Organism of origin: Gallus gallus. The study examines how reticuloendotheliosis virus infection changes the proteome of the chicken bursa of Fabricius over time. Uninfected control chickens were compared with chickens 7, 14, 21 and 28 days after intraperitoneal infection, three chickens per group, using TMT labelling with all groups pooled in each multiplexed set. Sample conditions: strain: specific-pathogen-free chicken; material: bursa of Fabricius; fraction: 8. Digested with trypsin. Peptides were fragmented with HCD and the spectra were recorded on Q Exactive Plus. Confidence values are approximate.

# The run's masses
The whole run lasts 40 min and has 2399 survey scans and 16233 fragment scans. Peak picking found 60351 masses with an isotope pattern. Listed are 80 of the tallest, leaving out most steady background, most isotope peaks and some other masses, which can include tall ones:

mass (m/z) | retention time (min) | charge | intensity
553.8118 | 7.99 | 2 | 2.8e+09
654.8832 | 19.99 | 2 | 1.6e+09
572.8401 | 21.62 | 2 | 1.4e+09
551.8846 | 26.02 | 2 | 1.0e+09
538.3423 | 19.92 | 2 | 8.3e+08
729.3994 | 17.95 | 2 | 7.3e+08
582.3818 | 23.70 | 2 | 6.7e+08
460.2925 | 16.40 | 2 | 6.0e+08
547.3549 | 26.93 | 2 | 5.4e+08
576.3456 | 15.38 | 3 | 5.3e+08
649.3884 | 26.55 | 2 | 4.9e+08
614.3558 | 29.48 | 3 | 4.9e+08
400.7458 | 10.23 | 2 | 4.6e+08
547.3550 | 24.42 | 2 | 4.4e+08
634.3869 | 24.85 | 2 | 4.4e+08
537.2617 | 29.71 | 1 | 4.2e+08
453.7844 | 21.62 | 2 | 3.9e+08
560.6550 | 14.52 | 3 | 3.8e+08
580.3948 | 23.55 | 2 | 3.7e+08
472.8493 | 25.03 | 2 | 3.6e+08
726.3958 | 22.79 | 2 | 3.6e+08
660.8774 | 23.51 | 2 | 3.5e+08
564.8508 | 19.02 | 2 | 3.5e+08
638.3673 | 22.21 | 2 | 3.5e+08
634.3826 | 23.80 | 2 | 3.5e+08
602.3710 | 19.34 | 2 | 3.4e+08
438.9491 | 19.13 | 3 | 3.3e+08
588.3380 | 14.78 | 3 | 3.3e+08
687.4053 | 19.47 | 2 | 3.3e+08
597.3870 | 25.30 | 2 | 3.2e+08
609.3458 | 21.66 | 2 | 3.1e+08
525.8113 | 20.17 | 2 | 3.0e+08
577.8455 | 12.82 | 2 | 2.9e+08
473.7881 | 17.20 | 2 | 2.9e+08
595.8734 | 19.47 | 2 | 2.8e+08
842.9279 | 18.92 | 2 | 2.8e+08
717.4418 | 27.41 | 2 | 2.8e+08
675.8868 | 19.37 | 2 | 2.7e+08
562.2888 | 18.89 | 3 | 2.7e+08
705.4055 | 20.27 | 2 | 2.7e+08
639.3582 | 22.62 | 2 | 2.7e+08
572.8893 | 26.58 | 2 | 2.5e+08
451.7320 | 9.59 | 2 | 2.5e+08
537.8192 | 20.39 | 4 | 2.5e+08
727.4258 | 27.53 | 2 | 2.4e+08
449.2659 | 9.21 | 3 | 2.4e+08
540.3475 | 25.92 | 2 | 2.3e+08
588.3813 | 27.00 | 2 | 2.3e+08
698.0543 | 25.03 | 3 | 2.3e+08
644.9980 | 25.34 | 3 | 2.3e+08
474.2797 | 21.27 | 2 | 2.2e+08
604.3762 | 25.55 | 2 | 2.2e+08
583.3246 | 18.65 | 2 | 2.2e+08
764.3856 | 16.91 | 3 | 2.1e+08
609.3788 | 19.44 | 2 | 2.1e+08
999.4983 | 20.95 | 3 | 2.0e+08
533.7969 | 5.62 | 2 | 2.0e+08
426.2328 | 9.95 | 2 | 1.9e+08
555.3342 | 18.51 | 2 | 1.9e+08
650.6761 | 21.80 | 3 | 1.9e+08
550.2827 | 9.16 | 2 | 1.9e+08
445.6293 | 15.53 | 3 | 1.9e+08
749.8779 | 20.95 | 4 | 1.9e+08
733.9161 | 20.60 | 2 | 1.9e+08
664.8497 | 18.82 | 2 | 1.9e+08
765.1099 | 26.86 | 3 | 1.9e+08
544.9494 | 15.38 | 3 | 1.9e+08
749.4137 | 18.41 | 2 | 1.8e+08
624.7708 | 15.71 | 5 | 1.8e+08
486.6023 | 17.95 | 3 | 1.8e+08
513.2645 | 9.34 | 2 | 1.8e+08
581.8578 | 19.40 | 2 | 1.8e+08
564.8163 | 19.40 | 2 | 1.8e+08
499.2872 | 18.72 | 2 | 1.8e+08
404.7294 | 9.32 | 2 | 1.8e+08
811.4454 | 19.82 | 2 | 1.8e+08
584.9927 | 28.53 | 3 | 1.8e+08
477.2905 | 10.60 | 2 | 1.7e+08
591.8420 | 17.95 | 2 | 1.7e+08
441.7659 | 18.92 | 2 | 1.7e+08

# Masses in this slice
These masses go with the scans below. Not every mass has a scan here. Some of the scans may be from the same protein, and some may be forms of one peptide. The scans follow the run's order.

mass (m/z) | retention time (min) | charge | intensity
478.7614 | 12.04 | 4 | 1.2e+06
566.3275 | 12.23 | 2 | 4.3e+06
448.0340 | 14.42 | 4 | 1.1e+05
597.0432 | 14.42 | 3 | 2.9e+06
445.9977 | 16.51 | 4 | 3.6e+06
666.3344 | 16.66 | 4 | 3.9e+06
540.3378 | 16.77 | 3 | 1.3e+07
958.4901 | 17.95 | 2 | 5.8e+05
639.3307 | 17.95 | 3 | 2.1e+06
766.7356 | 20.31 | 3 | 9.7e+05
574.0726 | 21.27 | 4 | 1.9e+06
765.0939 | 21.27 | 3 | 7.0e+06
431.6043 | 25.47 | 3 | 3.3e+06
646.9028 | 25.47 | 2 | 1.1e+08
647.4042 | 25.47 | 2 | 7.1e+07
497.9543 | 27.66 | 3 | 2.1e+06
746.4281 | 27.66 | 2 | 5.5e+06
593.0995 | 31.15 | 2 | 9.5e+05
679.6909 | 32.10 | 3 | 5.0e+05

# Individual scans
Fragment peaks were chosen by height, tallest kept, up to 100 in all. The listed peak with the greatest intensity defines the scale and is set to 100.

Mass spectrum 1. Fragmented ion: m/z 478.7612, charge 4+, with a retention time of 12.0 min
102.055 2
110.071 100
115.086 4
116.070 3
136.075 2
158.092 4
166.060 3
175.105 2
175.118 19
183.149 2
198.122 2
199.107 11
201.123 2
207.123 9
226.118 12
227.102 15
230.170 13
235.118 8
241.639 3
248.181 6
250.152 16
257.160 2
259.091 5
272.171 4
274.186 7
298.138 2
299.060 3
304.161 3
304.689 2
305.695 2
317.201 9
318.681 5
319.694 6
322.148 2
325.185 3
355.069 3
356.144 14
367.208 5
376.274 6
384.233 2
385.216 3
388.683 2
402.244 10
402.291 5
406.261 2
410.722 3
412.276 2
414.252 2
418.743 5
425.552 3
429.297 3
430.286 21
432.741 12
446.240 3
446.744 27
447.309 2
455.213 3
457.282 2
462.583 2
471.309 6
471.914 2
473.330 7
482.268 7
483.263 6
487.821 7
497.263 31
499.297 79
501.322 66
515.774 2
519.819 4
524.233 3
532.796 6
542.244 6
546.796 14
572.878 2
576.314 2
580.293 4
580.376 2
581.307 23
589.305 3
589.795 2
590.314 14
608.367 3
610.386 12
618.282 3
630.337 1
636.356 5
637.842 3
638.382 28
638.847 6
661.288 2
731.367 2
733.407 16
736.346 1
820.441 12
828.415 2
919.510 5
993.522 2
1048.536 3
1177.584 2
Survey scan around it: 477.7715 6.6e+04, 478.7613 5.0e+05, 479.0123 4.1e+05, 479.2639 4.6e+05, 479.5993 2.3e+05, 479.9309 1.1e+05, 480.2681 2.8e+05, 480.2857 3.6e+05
Matches:
1. [TMT6plex]-SIAHPEEVSPHPQVR (0.99)
From: ZZ-type zinc finger-containing protein 3 (ZZZ3, F1NID3)
Matched peaks:
102.06  Imm-E
110.07  Imm-H
158.09  y_1-NH3
175.12  y_1
198.12  internal PQ-CO
199.11  internal PE-CO
207.12  internal HP-CO
226.12  internal PQ
227.10  internal PE
230.17  tag ion
235.12  internal HP
241.64  y_4-NH3++
250.15  y_4++
257.16  y_2-NH3
259.09  internal EE
274.19  y_2
317.20  b_1
318.68  y_5++
319.69  b_4++
322.15  internal SPH
325.19  internal PQV
356.14  internal PEE
367.21  y_6++
384.23  y_3-H2O
385.22  y_3-NH3
402.24  y_3
402.29  a_2
410.72  y_7++
412.28  b_2-H2O
425.55  y_11+++
430.29  b_2
432.74  b_6++
455.21  internal PEEV
471.91  b_11+++
473.33  a_3
482.27  y_4-NH3
497.26  b_7++
499.30  y_4
501.32  b_3
515.77  y_9-H2O++
542.24  internal PEEVS
546.80  b_8++
580.29  y_10-H2O++
581.31  b_9-H2O++
589.31  y_10++
590.31  b_9++
610.39  a_4
636.36  y_5
638.38  b_4
733.41  y_6
820.44  y_7
919.51  y_8
993.52  b_7
1177.58  y_10

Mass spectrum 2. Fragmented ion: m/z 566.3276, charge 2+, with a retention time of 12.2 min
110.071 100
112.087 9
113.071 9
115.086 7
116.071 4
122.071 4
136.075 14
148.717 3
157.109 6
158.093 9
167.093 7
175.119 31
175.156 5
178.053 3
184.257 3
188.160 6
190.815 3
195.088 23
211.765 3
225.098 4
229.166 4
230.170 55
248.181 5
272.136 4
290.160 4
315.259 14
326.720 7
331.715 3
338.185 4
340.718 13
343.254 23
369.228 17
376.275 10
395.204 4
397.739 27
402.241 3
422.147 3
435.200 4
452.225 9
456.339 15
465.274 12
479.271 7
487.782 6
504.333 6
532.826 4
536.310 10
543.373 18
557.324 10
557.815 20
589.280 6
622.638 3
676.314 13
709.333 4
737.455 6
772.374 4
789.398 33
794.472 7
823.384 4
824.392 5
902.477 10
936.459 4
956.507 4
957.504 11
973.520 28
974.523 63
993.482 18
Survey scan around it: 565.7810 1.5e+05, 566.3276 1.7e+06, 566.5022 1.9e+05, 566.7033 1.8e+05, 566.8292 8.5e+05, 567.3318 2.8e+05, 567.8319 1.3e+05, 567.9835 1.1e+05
Matches:
1. [TMT6plex]-ILSHGGYR (0.99)
From: Interleukin enhancer binding factor 2 (ILF2, A0A8V1A7Y0)
Matched peaks:
110.07  Imm-H
112.09  Imm-R-NH3
136.08  Imm-Y
157.11  y_1-H2O
158.09  y_1-NH3
167.09  internal HG-CO
175.12  y_1
195.09  internal HG
225.10  internal SH
230.17  tag ion
315.26  a_1
331.72  b_4-H2O++
338.19  y_2
340.72  b_4++
343.25  b_1
369.23  b_5++
395.20  y_3
397.74  b_6++
435.20  y_4-NH3
452.23  y_4
456.34  b_2
479.27  b_7++
543.37  b_3
557.32  p-H2O++
557.82  p-NH3++
589.28  y_5
676.31  y_6
737.46  b_5
772.37  y_7-NH3
789.40  y_7
794.47  b_6

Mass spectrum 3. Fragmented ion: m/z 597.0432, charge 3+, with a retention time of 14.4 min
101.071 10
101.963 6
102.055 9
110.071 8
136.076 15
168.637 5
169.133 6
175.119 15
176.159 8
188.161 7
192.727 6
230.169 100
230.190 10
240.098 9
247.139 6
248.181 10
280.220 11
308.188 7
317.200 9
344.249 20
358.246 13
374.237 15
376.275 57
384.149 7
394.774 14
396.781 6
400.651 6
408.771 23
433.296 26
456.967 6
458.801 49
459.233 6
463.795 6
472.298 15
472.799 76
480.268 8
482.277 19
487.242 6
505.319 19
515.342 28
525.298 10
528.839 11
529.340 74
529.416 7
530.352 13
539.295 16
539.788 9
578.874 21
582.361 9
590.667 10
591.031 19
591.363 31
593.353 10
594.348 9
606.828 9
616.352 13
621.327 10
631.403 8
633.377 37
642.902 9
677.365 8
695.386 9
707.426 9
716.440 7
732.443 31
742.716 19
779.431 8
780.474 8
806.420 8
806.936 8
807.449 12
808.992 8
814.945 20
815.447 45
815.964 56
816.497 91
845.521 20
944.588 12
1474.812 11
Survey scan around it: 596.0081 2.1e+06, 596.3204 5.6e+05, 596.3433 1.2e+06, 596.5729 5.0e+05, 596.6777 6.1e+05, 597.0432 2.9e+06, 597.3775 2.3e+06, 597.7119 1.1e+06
Matches:
1. [TMT6plex]-K[TMT6plex]QTQLVQEK[TMT6plex] (0.99)
From: Taxilin alpha (TXLNA, A0A3Q3B2W9)
Matched peaks:
101.07  Imm-Q
102.06  Imm-E
230.17  tag ion
308.19  y_3-H2O++
358.25  b_2++
376.28  y_1
408.77  b_3++
463.80  b_4-H2O++
472.80  b_4++
505.32  y_2
529.34  b_5++
578.87  b_6++
591.03  p-H2O+++
591.36  p-NH3+++
616.35  y_3-NH3
633.38  y_3
642.90  b_7++
707.43  b_8++
732.44  y_4
845.52  y_5
944.59  b_4

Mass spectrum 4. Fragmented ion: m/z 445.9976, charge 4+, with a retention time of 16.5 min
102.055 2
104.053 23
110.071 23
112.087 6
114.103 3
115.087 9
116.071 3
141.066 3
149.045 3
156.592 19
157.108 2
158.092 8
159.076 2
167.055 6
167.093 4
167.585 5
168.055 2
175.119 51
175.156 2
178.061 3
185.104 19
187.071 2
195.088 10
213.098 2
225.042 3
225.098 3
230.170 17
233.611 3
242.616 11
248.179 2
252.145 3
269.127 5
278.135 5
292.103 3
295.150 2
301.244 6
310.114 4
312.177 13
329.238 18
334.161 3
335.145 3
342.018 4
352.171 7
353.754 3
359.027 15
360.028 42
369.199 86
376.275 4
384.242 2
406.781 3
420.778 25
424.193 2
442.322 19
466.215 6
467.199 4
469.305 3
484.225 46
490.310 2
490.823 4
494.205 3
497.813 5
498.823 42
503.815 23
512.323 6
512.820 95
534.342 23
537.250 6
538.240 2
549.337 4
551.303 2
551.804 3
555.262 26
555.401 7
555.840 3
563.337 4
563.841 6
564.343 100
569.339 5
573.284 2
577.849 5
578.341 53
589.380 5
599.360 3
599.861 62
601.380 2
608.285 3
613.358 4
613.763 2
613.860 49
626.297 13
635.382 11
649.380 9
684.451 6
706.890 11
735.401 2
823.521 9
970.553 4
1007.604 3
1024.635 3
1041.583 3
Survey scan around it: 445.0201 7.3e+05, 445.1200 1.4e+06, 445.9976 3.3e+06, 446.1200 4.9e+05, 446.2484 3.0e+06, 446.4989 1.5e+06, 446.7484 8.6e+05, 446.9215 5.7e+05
Matches: unknown

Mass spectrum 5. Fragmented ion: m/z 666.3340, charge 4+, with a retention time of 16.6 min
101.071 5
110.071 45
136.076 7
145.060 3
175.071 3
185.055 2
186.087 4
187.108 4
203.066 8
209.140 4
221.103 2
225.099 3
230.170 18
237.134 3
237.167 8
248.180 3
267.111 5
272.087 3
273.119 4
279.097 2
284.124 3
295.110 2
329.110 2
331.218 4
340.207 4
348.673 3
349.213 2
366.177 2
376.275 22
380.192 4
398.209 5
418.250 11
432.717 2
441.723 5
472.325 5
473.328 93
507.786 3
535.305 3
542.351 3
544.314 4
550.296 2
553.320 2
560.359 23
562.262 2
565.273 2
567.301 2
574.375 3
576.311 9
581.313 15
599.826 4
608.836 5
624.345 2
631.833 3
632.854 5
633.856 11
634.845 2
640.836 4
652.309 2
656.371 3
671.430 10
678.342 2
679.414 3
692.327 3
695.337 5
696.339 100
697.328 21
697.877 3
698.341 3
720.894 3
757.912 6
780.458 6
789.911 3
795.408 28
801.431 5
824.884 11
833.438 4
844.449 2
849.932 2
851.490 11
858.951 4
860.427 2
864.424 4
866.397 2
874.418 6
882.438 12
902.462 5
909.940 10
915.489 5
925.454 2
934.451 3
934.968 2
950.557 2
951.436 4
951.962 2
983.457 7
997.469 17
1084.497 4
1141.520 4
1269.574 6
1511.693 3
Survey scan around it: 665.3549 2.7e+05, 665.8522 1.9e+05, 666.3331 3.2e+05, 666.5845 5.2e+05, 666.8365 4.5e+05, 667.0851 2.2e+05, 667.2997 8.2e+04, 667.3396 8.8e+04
Matches:
1. [TMT6plex]-TSYDVSDSGQLEHVAM[Oxidation]HSPK[TMT6plex] (0.99)
From: ATP-dependent 6-phosphofructokinase (PFKP, A0A8V0XHN0)
Matched peaks:
101.07  Imm-Q
110.07  Imm-H
136.08  Imm-Y
145.06  internal SG
175.07  internal SD-CO
185.06  internal SD-H2O
186.09  internal GQ
187.11  internal VS
203.07  internal SD
209.14  internal HV-CO
225.10  internal HS
230.17  tag ion
237.13  internal HV
237.17  y_2++
267.11  internal EH
273.12  internal SGQ
279.10  internal YD
331.22  b_1
340.21  y_4-H2O++
349.21  y_4++
366.18  internal EHV
376.28  y_1
380.19  internal LEH
418.25  b_2
473.33  y_2
507.79  y_7++
542.35  y_3-H2O
544.31  y_8-CH4SO++
553.32  a_3
560.36  y_3
567.30  y_8-H2O++
576.31  y_8++
581.31  b_3
608.84  y_9-CH4SO++
631.83  y_9-H2O++
640.84  y_9++
679.41  y_4-H2O
696.34  b_4
757.91  y_12-CH4SO++
780.46  y_5-CH4SO
789.91  y_12++
795.41  b_5
801.43  y_13-CH4SO++
824.88  b_13++
833.44  y_13++
844.45  y_5
851.49  y_6-CH4SO
864.42  b_6-H2O
874.42  b_14++
882.44  b_6
909.94  b_15++
915.49  y_6
925.45  y_15-H2O++
950.56  y_7-CH4SO
983.46  b_16++
997.47  b_7
1084.50  b_8
1141.52  b_9
1269.57  b_10
1511.69  b_12

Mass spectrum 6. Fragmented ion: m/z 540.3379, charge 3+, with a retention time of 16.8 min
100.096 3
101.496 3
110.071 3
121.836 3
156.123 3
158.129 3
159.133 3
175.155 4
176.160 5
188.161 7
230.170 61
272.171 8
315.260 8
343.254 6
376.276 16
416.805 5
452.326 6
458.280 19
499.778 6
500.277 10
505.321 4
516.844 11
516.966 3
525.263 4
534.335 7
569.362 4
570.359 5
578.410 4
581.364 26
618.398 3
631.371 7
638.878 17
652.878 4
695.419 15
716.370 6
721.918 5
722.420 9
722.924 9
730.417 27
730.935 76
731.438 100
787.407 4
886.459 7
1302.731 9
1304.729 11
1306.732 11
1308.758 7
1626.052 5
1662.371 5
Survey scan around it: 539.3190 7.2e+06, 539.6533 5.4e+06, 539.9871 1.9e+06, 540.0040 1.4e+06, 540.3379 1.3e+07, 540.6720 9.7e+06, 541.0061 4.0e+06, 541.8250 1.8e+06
Matches:
1. [TMT6plex]-IDEEAVK[TMT6plex]K[TMT6plex] (0.99)
From: ATP-dependent 6-phosphofructokinase (PFKP, A0A8V0XHN0)
Matched peaks:
230.17  tag ion
315.26  a_1
343.25  b_1
376.28  y_1
416.81  y_3++
452.33  y_4++
458.28  b_2
516.84  y_5++
534.34  p-H2O+++
581.36  y_6++
638.88  y_7++
716.37  b_4
787.41  b_5
886.46  b_6

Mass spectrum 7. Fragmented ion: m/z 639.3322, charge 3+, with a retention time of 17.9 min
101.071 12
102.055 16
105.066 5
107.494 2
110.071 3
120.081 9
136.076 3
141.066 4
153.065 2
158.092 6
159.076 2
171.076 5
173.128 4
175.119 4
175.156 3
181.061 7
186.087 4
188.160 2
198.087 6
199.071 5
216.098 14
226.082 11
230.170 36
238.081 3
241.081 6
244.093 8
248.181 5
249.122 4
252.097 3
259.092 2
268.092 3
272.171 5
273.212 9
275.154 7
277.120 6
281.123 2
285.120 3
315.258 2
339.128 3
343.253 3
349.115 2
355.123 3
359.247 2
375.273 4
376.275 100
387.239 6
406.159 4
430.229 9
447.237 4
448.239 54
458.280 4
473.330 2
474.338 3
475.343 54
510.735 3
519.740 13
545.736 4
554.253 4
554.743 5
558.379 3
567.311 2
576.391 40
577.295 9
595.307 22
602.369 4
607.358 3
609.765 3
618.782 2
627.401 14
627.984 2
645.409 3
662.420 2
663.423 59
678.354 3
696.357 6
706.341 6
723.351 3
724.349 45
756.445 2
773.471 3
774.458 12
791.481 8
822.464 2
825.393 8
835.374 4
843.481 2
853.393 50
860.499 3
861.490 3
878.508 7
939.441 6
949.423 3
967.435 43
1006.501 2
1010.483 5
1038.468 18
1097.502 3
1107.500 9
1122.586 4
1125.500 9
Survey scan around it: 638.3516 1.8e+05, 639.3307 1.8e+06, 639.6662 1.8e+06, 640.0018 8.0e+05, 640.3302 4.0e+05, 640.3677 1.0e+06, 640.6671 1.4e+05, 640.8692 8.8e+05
Matches:
1. [TMT6plex]-W[Dioxidation]FEENASQSTVK[TMT6plex] (0.90)
From: Interleukin enhancer binding factor 2 (ILF2, A0A8V1A7Y0)
Matched peaks:
101.07  Imm-Q
102.06  Imm-E
120.08  Imm-F
141.07  internal AS-H2O
158.09  internal NA-CO
159.08  internal AS
186.09  internal NA
198.09  internal SQ-H2O
216.10  internal SQ
226.08  internal EN-H2O
230.17  tag ion
241.08  internal EE-H2O
244.09  internal EN
249.12  internal FE-CO
259.09  internal EE
277.12  internal FE
359.25  y_1-NH3
376.28  y_1
387.24  y_5-H2O++
406.16  internal FEE
448.24  b_1
475.34  y_2
558.38  y_3-H2O
567.31  a_2
576.39  y_3
577.30  b_2-H2O
595.31  b_2
645.41  y_4-H2O
663.42  y_4
696.36  a_3
706.34  b_3-H2O
724.35  b_3
773.47  y_5-H2O
774.46  y_5-NH3
791.48  y_5
825.39  a_4
835.37  b_4-H2O
853.39  b_4
860.50  y_6-H2O
861.49  y_6-NH3
878.51  y_6
939.44  a_5
949.42  b_5-H2O
967.44  b_5
1010.48  a_6
1038.47  b_6
1097.50  a_7
1107.50  b_7-H2O
1125.50  b_7

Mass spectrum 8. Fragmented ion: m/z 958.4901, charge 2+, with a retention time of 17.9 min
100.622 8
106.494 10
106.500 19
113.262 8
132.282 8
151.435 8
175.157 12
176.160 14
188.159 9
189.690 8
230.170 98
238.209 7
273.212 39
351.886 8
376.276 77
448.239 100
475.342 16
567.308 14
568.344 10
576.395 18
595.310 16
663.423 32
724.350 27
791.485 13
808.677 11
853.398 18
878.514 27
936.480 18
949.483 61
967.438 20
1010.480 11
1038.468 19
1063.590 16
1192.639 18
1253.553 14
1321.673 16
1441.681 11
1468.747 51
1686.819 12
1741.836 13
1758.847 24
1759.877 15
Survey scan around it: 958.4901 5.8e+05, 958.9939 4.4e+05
The same neutral mass as scan 7, at another charge and at about the same time. Recurring here: that scan's b_5, b_6, y_1, y_2, y_3, y_4, y_5 and y_6.
Matches:
1. [TMT6plex]-W[Dioxidation]FEENASQSTVK[TMT6plex] (0.90)
From: Interleukin enhancer binding factor 2 (ILF2, A0A8V1A7Y0)
Matched peaks:
230.17  tag ion
376.28  y_1
448.24  b_1
475.34  y_2
567.31  a_2
576.40  y_3
595.31  b_2
663.42  y_4
724.35  b_3
791.49  y_5
853.40  b_4
878.51  y_6
949.48  p-H2O++
967.44  b_5
1010.48  a_6
1038.47  b_6
1063.59  y_8
1192.64  y_9
1253.55  b_8
1321.67  y_10
1468.75  y_11

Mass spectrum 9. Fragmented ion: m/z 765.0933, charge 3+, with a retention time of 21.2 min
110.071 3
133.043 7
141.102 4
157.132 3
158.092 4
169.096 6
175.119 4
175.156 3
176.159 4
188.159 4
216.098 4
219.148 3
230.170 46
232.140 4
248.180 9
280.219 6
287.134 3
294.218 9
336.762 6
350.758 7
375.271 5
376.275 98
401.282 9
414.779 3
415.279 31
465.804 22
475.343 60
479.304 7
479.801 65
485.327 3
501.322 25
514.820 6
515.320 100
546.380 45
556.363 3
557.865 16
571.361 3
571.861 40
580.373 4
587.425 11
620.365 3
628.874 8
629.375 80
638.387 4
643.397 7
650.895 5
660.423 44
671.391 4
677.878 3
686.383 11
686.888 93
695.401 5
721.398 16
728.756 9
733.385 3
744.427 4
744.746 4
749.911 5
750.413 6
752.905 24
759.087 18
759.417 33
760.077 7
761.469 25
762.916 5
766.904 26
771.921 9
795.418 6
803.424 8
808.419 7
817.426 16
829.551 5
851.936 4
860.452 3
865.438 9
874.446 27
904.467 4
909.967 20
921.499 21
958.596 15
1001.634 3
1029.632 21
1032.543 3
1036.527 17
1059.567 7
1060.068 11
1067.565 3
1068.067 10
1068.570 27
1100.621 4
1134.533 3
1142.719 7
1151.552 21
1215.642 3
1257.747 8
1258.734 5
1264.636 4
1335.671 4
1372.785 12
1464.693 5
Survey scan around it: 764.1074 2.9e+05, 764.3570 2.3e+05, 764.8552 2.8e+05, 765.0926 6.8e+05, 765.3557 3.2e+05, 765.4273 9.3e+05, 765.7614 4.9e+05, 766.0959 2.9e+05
Matches:
1. [TMT6plex]-K[TMT6plex]LEEAIDDC[Carbamidomethyl]TNAVK[TMT6plex] (0.99)
From: DnaJ homolog subfamily C member 7 (DNAJC7, A0A8V0ZT85)
Matched peaks:
133.04  Imm-C(cam)
216.10  internal TN
230.17  tag ion
287.13  internal TNA
294.22  b_1++
350.76  b_2++
376.28  y_1
415.28  b_3++
475.34  y_2
479.80  b_4++
515.32  b_5++
546.38  y_3
571.86  b_6++
587.43  b_1
620.37  b_7-H2O++
629.38  b_7++
643.40  y_4-NH3
660.42  y_4
677.88  b_8-H2O++
686.89  b_8++
759.09  p-H2O+++
759.42  p-NH3+++
761.47  y_5
766.90  b_9++
808.42  b_10-H2O++
817.43  b_10++
829.55  b_3
865.44  b_11-H2O++
874.45  b_11++
904.47  y_6-NH3
909.97  b_12++
921.50  y_6
958.60  b_4
1001.63  a_5
1029.63  b_5
1036.53  y_7
1134.53  y_8-NH3
1142.72  b_6
1151.55  y_8
1257.75  b_7
1264.64  y_9
1335.67  y_10

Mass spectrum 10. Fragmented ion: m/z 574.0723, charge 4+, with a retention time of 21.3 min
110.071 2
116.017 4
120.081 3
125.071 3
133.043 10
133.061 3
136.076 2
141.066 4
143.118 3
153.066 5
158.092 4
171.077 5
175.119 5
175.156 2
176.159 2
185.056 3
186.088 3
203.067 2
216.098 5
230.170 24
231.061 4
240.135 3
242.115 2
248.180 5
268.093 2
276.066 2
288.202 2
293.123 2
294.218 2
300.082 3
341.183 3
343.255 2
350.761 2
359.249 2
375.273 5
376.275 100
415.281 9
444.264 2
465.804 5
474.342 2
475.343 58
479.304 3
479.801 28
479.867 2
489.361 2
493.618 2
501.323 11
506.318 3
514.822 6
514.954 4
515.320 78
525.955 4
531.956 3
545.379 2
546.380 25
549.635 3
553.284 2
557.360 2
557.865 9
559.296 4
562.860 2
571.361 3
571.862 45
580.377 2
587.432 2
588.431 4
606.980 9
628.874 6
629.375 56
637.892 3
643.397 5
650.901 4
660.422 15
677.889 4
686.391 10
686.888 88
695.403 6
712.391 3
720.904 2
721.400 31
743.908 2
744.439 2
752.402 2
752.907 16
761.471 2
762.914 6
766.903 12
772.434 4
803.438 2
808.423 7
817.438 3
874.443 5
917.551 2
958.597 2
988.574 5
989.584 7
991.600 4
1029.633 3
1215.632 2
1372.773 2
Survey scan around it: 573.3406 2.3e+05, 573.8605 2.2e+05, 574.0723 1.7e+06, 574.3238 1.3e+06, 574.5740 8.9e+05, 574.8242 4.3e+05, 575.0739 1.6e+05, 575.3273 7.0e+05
The same neutral mass as scan 9, in a different charge state and at about the same time. Recurring here: that scan's b_8++, b_9++, b_11++, y_1, y_2, y_3, y_4 and y_5.
Matches:
1. [TMT6plex]-K[TMT6plex]LEEAIDDC[Carbamidomethyl]TNAVK[TMT6plex] (0.99)
From: DnaJ homolog subfamily C member 7 (DNAJC7, A0A8V0ZT85)
Matched peaks:
133.04  Imm-C(cam)
158.09  internal NA-CO
186.09  internal NA
203.07  internal DD-CO
216.10  internal TN
230.17  tag ion
231.06  internal DD
276.07  internal DC[Carbamidomethyl]
294.22  b_1++
350.76  b_2++
359.25  y_1-NH3
376.28  y_1
415.28  b_3++
475.34  y_2
479.80  b_4++
506.32  b_5-H2O++
515.32  b_5++
546.38  y_3
562.86  b_6-H2O++
571.86  b_6++
587.43  b_1
629.38  b_7++
643.40  y_4-NH3
660.42  y_4
677.89  b_8-H2O++
686.89  b_8++
744.44  y_5-NH3
761.47  y_5
766.90  b_9++
808.42  b_10-H2O++
874.44  b_11++
958.60  b_4
1029.63  b_5
1372.77  b_8

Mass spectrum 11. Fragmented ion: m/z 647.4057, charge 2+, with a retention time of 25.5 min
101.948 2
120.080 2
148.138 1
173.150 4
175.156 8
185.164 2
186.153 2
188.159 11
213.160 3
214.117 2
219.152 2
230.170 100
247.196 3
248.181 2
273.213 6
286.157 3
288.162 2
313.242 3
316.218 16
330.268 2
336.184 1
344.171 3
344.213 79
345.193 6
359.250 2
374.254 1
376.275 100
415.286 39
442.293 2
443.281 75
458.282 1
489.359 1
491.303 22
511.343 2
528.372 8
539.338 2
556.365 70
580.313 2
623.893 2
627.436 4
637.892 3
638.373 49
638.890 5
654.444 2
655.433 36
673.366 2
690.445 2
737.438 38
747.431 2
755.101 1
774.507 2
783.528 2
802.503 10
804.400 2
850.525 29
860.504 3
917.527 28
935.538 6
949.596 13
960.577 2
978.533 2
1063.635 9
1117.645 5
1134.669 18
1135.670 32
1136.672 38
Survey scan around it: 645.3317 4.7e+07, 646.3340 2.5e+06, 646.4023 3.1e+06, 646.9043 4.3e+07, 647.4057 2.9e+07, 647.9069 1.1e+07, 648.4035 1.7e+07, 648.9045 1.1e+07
Matches:
1. [TMT6plex]-NVIVFDK[TMT6plex] selected as M+1 (0.99)
From: Pre-mRNA-processing factor 19 (PRPF19, Q5ZMA2)
Matched peaks:
120.08  Imm-F
185.16  internal VI-CO
213.16  internal VI
230.17  tag ion
316.22  a_1
344.21  b_1
359.25  y_1-NH3
376.28  y_1
415.29  a_2
443.28  b_2
491.30  y_2
528.37  a_3
539.34  b_3-NH3
556.37  b_3
627.44  a_4
637.89  p-H2O++
638.37  y_3
655.43  b_4
737.44  y_4
774.51  a_5
802.50  b_5
850.53  y_5
917.53  b_6
949.60  y_6

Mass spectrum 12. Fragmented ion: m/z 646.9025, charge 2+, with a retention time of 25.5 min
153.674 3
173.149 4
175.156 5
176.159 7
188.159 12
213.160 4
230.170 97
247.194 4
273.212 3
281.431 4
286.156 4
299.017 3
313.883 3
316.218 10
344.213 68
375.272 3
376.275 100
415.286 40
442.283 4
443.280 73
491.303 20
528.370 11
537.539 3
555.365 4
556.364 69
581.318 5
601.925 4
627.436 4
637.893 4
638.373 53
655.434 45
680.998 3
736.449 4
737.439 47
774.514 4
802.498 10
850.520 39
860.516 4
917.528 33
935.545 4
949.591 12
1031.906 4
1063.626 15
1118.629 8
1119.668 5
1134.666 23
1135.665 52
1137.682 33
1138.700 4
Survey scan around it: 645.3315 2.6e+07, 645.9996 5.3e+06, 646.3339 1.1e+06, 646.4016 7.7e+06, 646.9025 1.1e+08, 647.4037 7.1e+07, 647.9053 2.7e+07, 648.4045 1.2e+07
Matches:
1. [TMT6plex]-NVIVFDK[TMT6plex] (0.99)
From: Pre-mRNA-processing factor 19 (PRPF19, Q5ZMA2)
Matched peaks:
213.16  internal VI
230.17  tag ion
316.22  a_1
344.21  b_1
376.28  y_1
415.29  a_2
443.28  b_2
491.30  y_2
528.37  a_3
556.36  b_3
627.44  a_4
637.89  p-H2O++
638.37  y_3
655.43  b_4
737.44  y_4
802.50  b_5
850.52  y_5
917.53  b_6
949.59  y_6

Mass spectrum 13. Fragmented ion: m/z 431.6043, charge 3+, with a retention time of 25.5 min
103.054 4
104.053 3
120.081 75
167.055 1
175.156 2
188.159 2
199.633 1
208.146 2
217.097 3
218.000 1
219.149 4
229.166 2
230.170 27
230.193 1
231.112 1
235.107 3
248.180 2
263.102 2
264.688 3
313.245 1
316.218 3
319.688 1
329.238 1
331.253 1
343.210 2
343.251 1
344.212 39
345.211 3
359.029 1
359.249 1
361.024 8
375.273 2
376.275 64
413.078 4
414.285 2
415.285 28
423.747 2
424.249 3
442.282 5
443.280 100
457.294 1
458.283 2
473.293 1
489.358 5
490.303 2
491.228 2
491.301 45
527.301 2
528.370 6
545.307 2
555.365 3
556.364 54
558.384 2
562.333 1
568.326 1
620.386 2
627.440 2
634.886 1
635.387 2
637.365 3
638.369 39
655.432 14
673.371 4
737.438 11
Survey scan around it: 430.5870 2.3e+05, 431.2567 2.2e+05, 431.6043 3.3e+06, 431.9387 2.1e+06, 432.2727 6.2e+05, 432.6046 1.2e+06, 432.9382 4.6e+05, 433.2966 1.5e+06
Same neutral mass as scan 12, in a different charge state and at about the same time. Shared peaks include scan 12's b_1, b_2, b_3, b_4, y_1, y_2, y_3 and y_4.
Matches:
1. [TMT6plex]-NVIVFDK[TMT6plex] (0.99)
From: Pre-mRNA-processing factor 19 (PRPF19, Q5ZMA2)
Matched peaks:
120.08  Imm-F
230.17  tag ion
235.11  internal FD-CO
263.10  internal FD
316.22  a_1
319.69  y_3++
344.21  b_1
359.25  y_1-NH3
376.28  y_1
415.29  a_2
443.28  b_2
473.29  y_2-H2O
491.30  y_2
528.37  a_3
556.36  b_3
627.44  a_4
638.37  y_3
655.43  b_4
737.44  y_4

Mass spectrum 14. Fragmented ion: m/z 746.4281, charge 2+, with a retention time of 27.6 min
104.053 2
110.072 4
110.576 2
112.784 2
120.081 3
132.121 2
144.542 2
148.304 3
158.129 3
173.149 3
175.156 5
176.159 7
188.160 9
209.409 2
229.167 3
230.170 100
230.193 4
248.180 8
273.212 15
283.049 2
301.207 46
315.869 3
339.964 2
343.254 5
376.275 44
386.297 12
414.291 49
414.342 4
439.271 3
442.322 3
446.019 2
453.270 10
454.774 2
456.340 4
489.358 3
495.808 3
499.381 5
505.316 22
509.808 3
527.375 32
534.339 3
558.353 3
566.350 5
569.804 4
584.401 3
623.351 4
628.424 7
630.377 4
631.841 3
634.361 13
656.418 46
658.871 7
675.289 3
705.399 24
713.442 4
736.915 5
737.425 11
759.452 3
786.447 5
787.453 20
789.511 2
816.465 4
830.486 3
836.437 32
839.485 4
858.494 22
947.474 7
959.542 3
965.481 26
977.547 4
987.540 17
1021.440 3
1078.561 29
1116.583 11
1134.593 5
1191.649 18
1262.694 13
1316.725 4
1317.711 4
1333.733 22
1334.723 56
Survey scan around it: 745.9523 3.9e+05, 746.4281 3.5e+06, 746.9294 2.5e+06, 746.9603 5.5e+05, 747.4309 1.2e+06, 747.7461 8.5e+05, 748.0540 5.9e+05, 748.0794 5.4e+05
Matches:
1. [TMT6plex]-ALLEMAEEK[TMT6plex] (0.99)
From: Taxilin alpha (TXLNA, A0A3Q3B2W9)
Matched peaks:
104.05  Imm-M
230.17  tag ion
273.21  a_1
301.21  b_1
376.28  y_1
386.30  a_2
414.29  b_2
499.38  a_3
505.32  y_2
527.38  b_3
628.42  a_4
634.36  y_3
656.42  b_4
705.40  y_4
737.43  p-H2O++
787.45  b_5
836.44  y_5
858.49  b_6
947.47  y_6-H2O
959.54  a_7
965.48  y_6
987.54  b_7
1078.56  y_7
1116.58  b_8
1191.65  y_8

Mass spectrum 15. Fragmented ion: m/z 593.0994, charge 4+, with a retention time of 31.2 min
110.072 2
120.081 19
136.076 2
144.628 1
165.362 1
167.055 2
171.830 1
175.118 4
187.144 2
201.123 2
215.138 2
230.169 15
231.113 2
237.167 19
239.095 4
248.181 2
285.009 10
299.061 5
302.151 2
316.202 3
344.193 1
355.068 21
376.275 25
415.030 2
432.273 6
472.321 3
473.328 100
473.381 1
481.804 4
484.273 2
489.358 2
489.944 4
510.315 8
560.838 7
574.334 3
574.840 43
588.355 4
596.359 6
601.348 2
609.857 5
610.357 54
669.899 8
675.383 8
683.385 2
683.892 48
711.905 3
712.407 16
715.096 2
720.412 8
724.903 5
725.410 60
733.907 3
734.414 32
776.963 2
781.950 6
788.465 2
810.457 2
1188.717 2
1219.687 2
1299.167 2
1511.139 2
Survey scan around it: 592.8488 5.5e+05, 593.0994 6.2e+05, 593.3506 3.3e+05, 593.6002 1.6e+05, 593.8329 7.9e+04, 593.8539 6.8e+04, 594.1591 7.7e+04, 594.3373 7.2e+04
Matches:
1. [TMT6plex]-FK[TMT6plex]EVGEAFTILSDPK[TMT6plex] selected as M+1 (0.99)
From: DnaJ homolog subfamily C member 7 (DNAJC7, A0A8V0ZT85)
Matched peaks:
120.08  Imm-F
187.14  internal TI-CO
201.12  internal LS
215.14  internal TI
230.17  tag ion
237.17  y_2++
376.28  y_1
432.27  b_3++
473.33  y_2
481.80  b_4++
510.32  b_5++
574.84  b_6++
588.36  y_3
601.35  b_7-H2O++
610.36  b_7++
675.38  y_4
683.89  b_8++
725.41  b_9-H2O++
734.41  b_9++
781.95  b_10-H2O++
788.47  y_5

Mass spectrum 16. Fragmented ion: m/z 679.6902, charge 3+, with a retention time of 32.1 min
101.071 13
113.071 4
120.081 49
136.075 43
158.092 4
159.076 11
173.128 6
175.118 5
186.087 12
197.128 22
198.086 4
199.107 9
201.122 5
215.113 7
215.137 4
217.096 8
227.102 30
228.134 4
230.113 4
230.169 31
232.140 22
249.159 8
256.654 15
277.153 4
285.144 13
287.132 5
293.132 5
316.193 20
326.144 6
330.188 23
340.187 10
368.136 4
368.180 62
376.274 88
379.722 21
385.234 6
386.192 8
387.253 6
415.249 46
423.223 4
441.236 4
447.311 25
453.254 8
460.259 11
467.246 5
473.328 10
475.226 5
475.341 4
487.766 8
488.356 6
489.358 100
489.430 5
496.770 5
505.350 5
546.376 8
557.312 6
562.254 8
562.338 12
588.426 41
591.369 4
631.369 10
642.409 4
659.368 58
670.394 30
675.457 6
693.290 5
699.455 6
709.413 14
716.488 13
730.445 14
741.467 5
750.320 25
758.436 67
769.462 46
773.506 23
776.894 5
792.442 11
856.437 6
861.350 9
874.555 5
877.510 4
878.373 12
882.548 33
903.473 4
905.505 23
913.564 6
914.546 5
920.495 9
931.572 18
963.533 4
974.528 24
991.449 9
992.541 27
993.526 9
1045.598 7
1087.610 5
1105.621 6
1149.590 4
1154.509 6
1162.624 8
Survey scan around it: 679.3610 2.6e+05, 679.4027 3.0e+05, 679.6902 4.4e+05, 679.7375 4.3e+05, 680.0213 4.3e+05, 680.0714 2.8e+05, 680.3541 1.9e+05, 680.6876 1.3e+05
Matches:
1. [TMT6plex]-TEPLVLYLQGMSQDGR selected as M+1 (0.90)
From: FYVE, RhoGEF and PH domain containing 3 (FGD3, A0A1D5NVP9)
Matched peaks:
101.07  Imm-Q
136.08  Imm-Y
158.09  y_1-NH3
175.12  y_1
215.11  y_2-NH3
230.17  tag ion
232.14  y_2
460.26  b_2
475.23  y_4
557.31  b_3
562.25  y_5
670.39  b_4
693.29  y_6
741.47  a_5
750.32  y_7
769.46  b_5
861.35  y_8-NH3
878.37  y_8
882.55  b_6
991.45  y_9
1045.60  b_7
1154.51  y_10

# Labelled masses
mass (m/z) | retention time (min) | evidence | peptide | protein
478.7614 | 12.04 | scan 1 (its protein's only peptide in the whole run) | [TMT6plex]-SIAHPEEVSPHPQVR | ZZZ3 (rests on one peptide)
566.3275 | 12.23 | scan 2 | [TMT6plex]-ILSHGGYR | ILF2
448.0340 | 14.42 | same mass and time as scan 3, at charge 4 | [TMT6plex]-K[TMT6plex]QTQLVQEK[TMT6plex] | TXLNA
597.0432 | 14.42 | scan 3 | [TMT6plex]-K[TMT6plex]QTQLVQEK[TMT6plex] | TXLNA
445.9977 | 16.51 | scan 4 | unassigned | -
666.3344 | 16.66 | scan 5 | [TMT6plex]-TSYDVSDSGQLEHVAM[Oxidation]HSPK[TMT6plex] | PFKP
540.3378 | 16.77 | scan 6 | [TMT6plex]-IDEEAVK[TMT6plex]K[TMT6plex] | PFKP
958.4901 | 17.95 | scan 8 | [TMT6plex]-W[Dioxidation]FEENASQSTVK[TMT6plex] | ILF2
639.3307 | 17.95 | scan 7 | [TMT6plex]-W[Dioxidation]FEENASQSTVK[TMT6plex] | ILF2
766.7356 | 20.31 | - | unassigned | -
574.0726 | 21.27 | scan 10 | [TMT6plex]-K[TMT6plex]LEEAIDDC[Carbamidomethyl]TNAVK[TMT6plex] | DNAJC7
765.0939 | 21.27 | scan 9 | [TMT6plex]-K[TMT6plex]LEEAIDDC[Carbamidomethyl]TNAVK[TMT6plex] | DNAJC7
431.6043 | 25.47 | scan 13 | [TMT6plex]-NVIVFDK[TMT6plex] | PRPF19
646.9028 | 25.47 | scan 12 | [TMT6plex]-NVIVFDK[TMT6plex] | PRPF19
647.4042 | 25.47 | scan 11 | [TMT6plex]-NVIVFDK[TMT6plex] selected as M+1 | PRPF19
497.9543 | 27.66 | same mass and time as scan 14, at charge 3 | [TMT6plex]-ALLEMAEEK[TMT6plex] | TXLNA
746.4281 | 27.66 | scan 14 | [TMT6plex]-ALLEMAEEK[TMT6plex] | TXLNA
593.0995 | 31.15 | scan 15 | [TMT6plex]-FK[TMT6plex]EVGEAFTILSDPK[TMT6plex] selected as M+1 | DNAJC7
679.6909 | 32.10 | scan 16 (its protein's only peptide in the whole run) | [TMT6plex]-TEPLVLYLQGMSQDGR selected as M+1 | FGD3 (rests on one peptide)

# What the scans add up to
- Scans 2, 7 and 8: 2 peptides of Interleukin enhancer binding factor 2 (ILF2, A0A8V1A7Y0). These scans cover residues 307-318 and 417-424 of its 487 residues.
- Scans 3 and 14: 2 peptides of Taxilin alpha (TXLNA, A0A3Q3B2W9). These scans cover residues 197-205 and 423-431 of its 546 residues.
- Scans 5 and 6: 2 peptides of ATP-dependent 6-phosphofructokinase (PFKP, A0A8V0XHN0). These scans cover residues 145-152 and 809-828 of its 835 residues.
- Scans 9, 10 and 15: 2 peptides of DnaJ homolog subfamily C member 7 (DNAJC7, A0A8V0ZT85). These scans cover residues 311-324 and 430-444 of its 496 residues.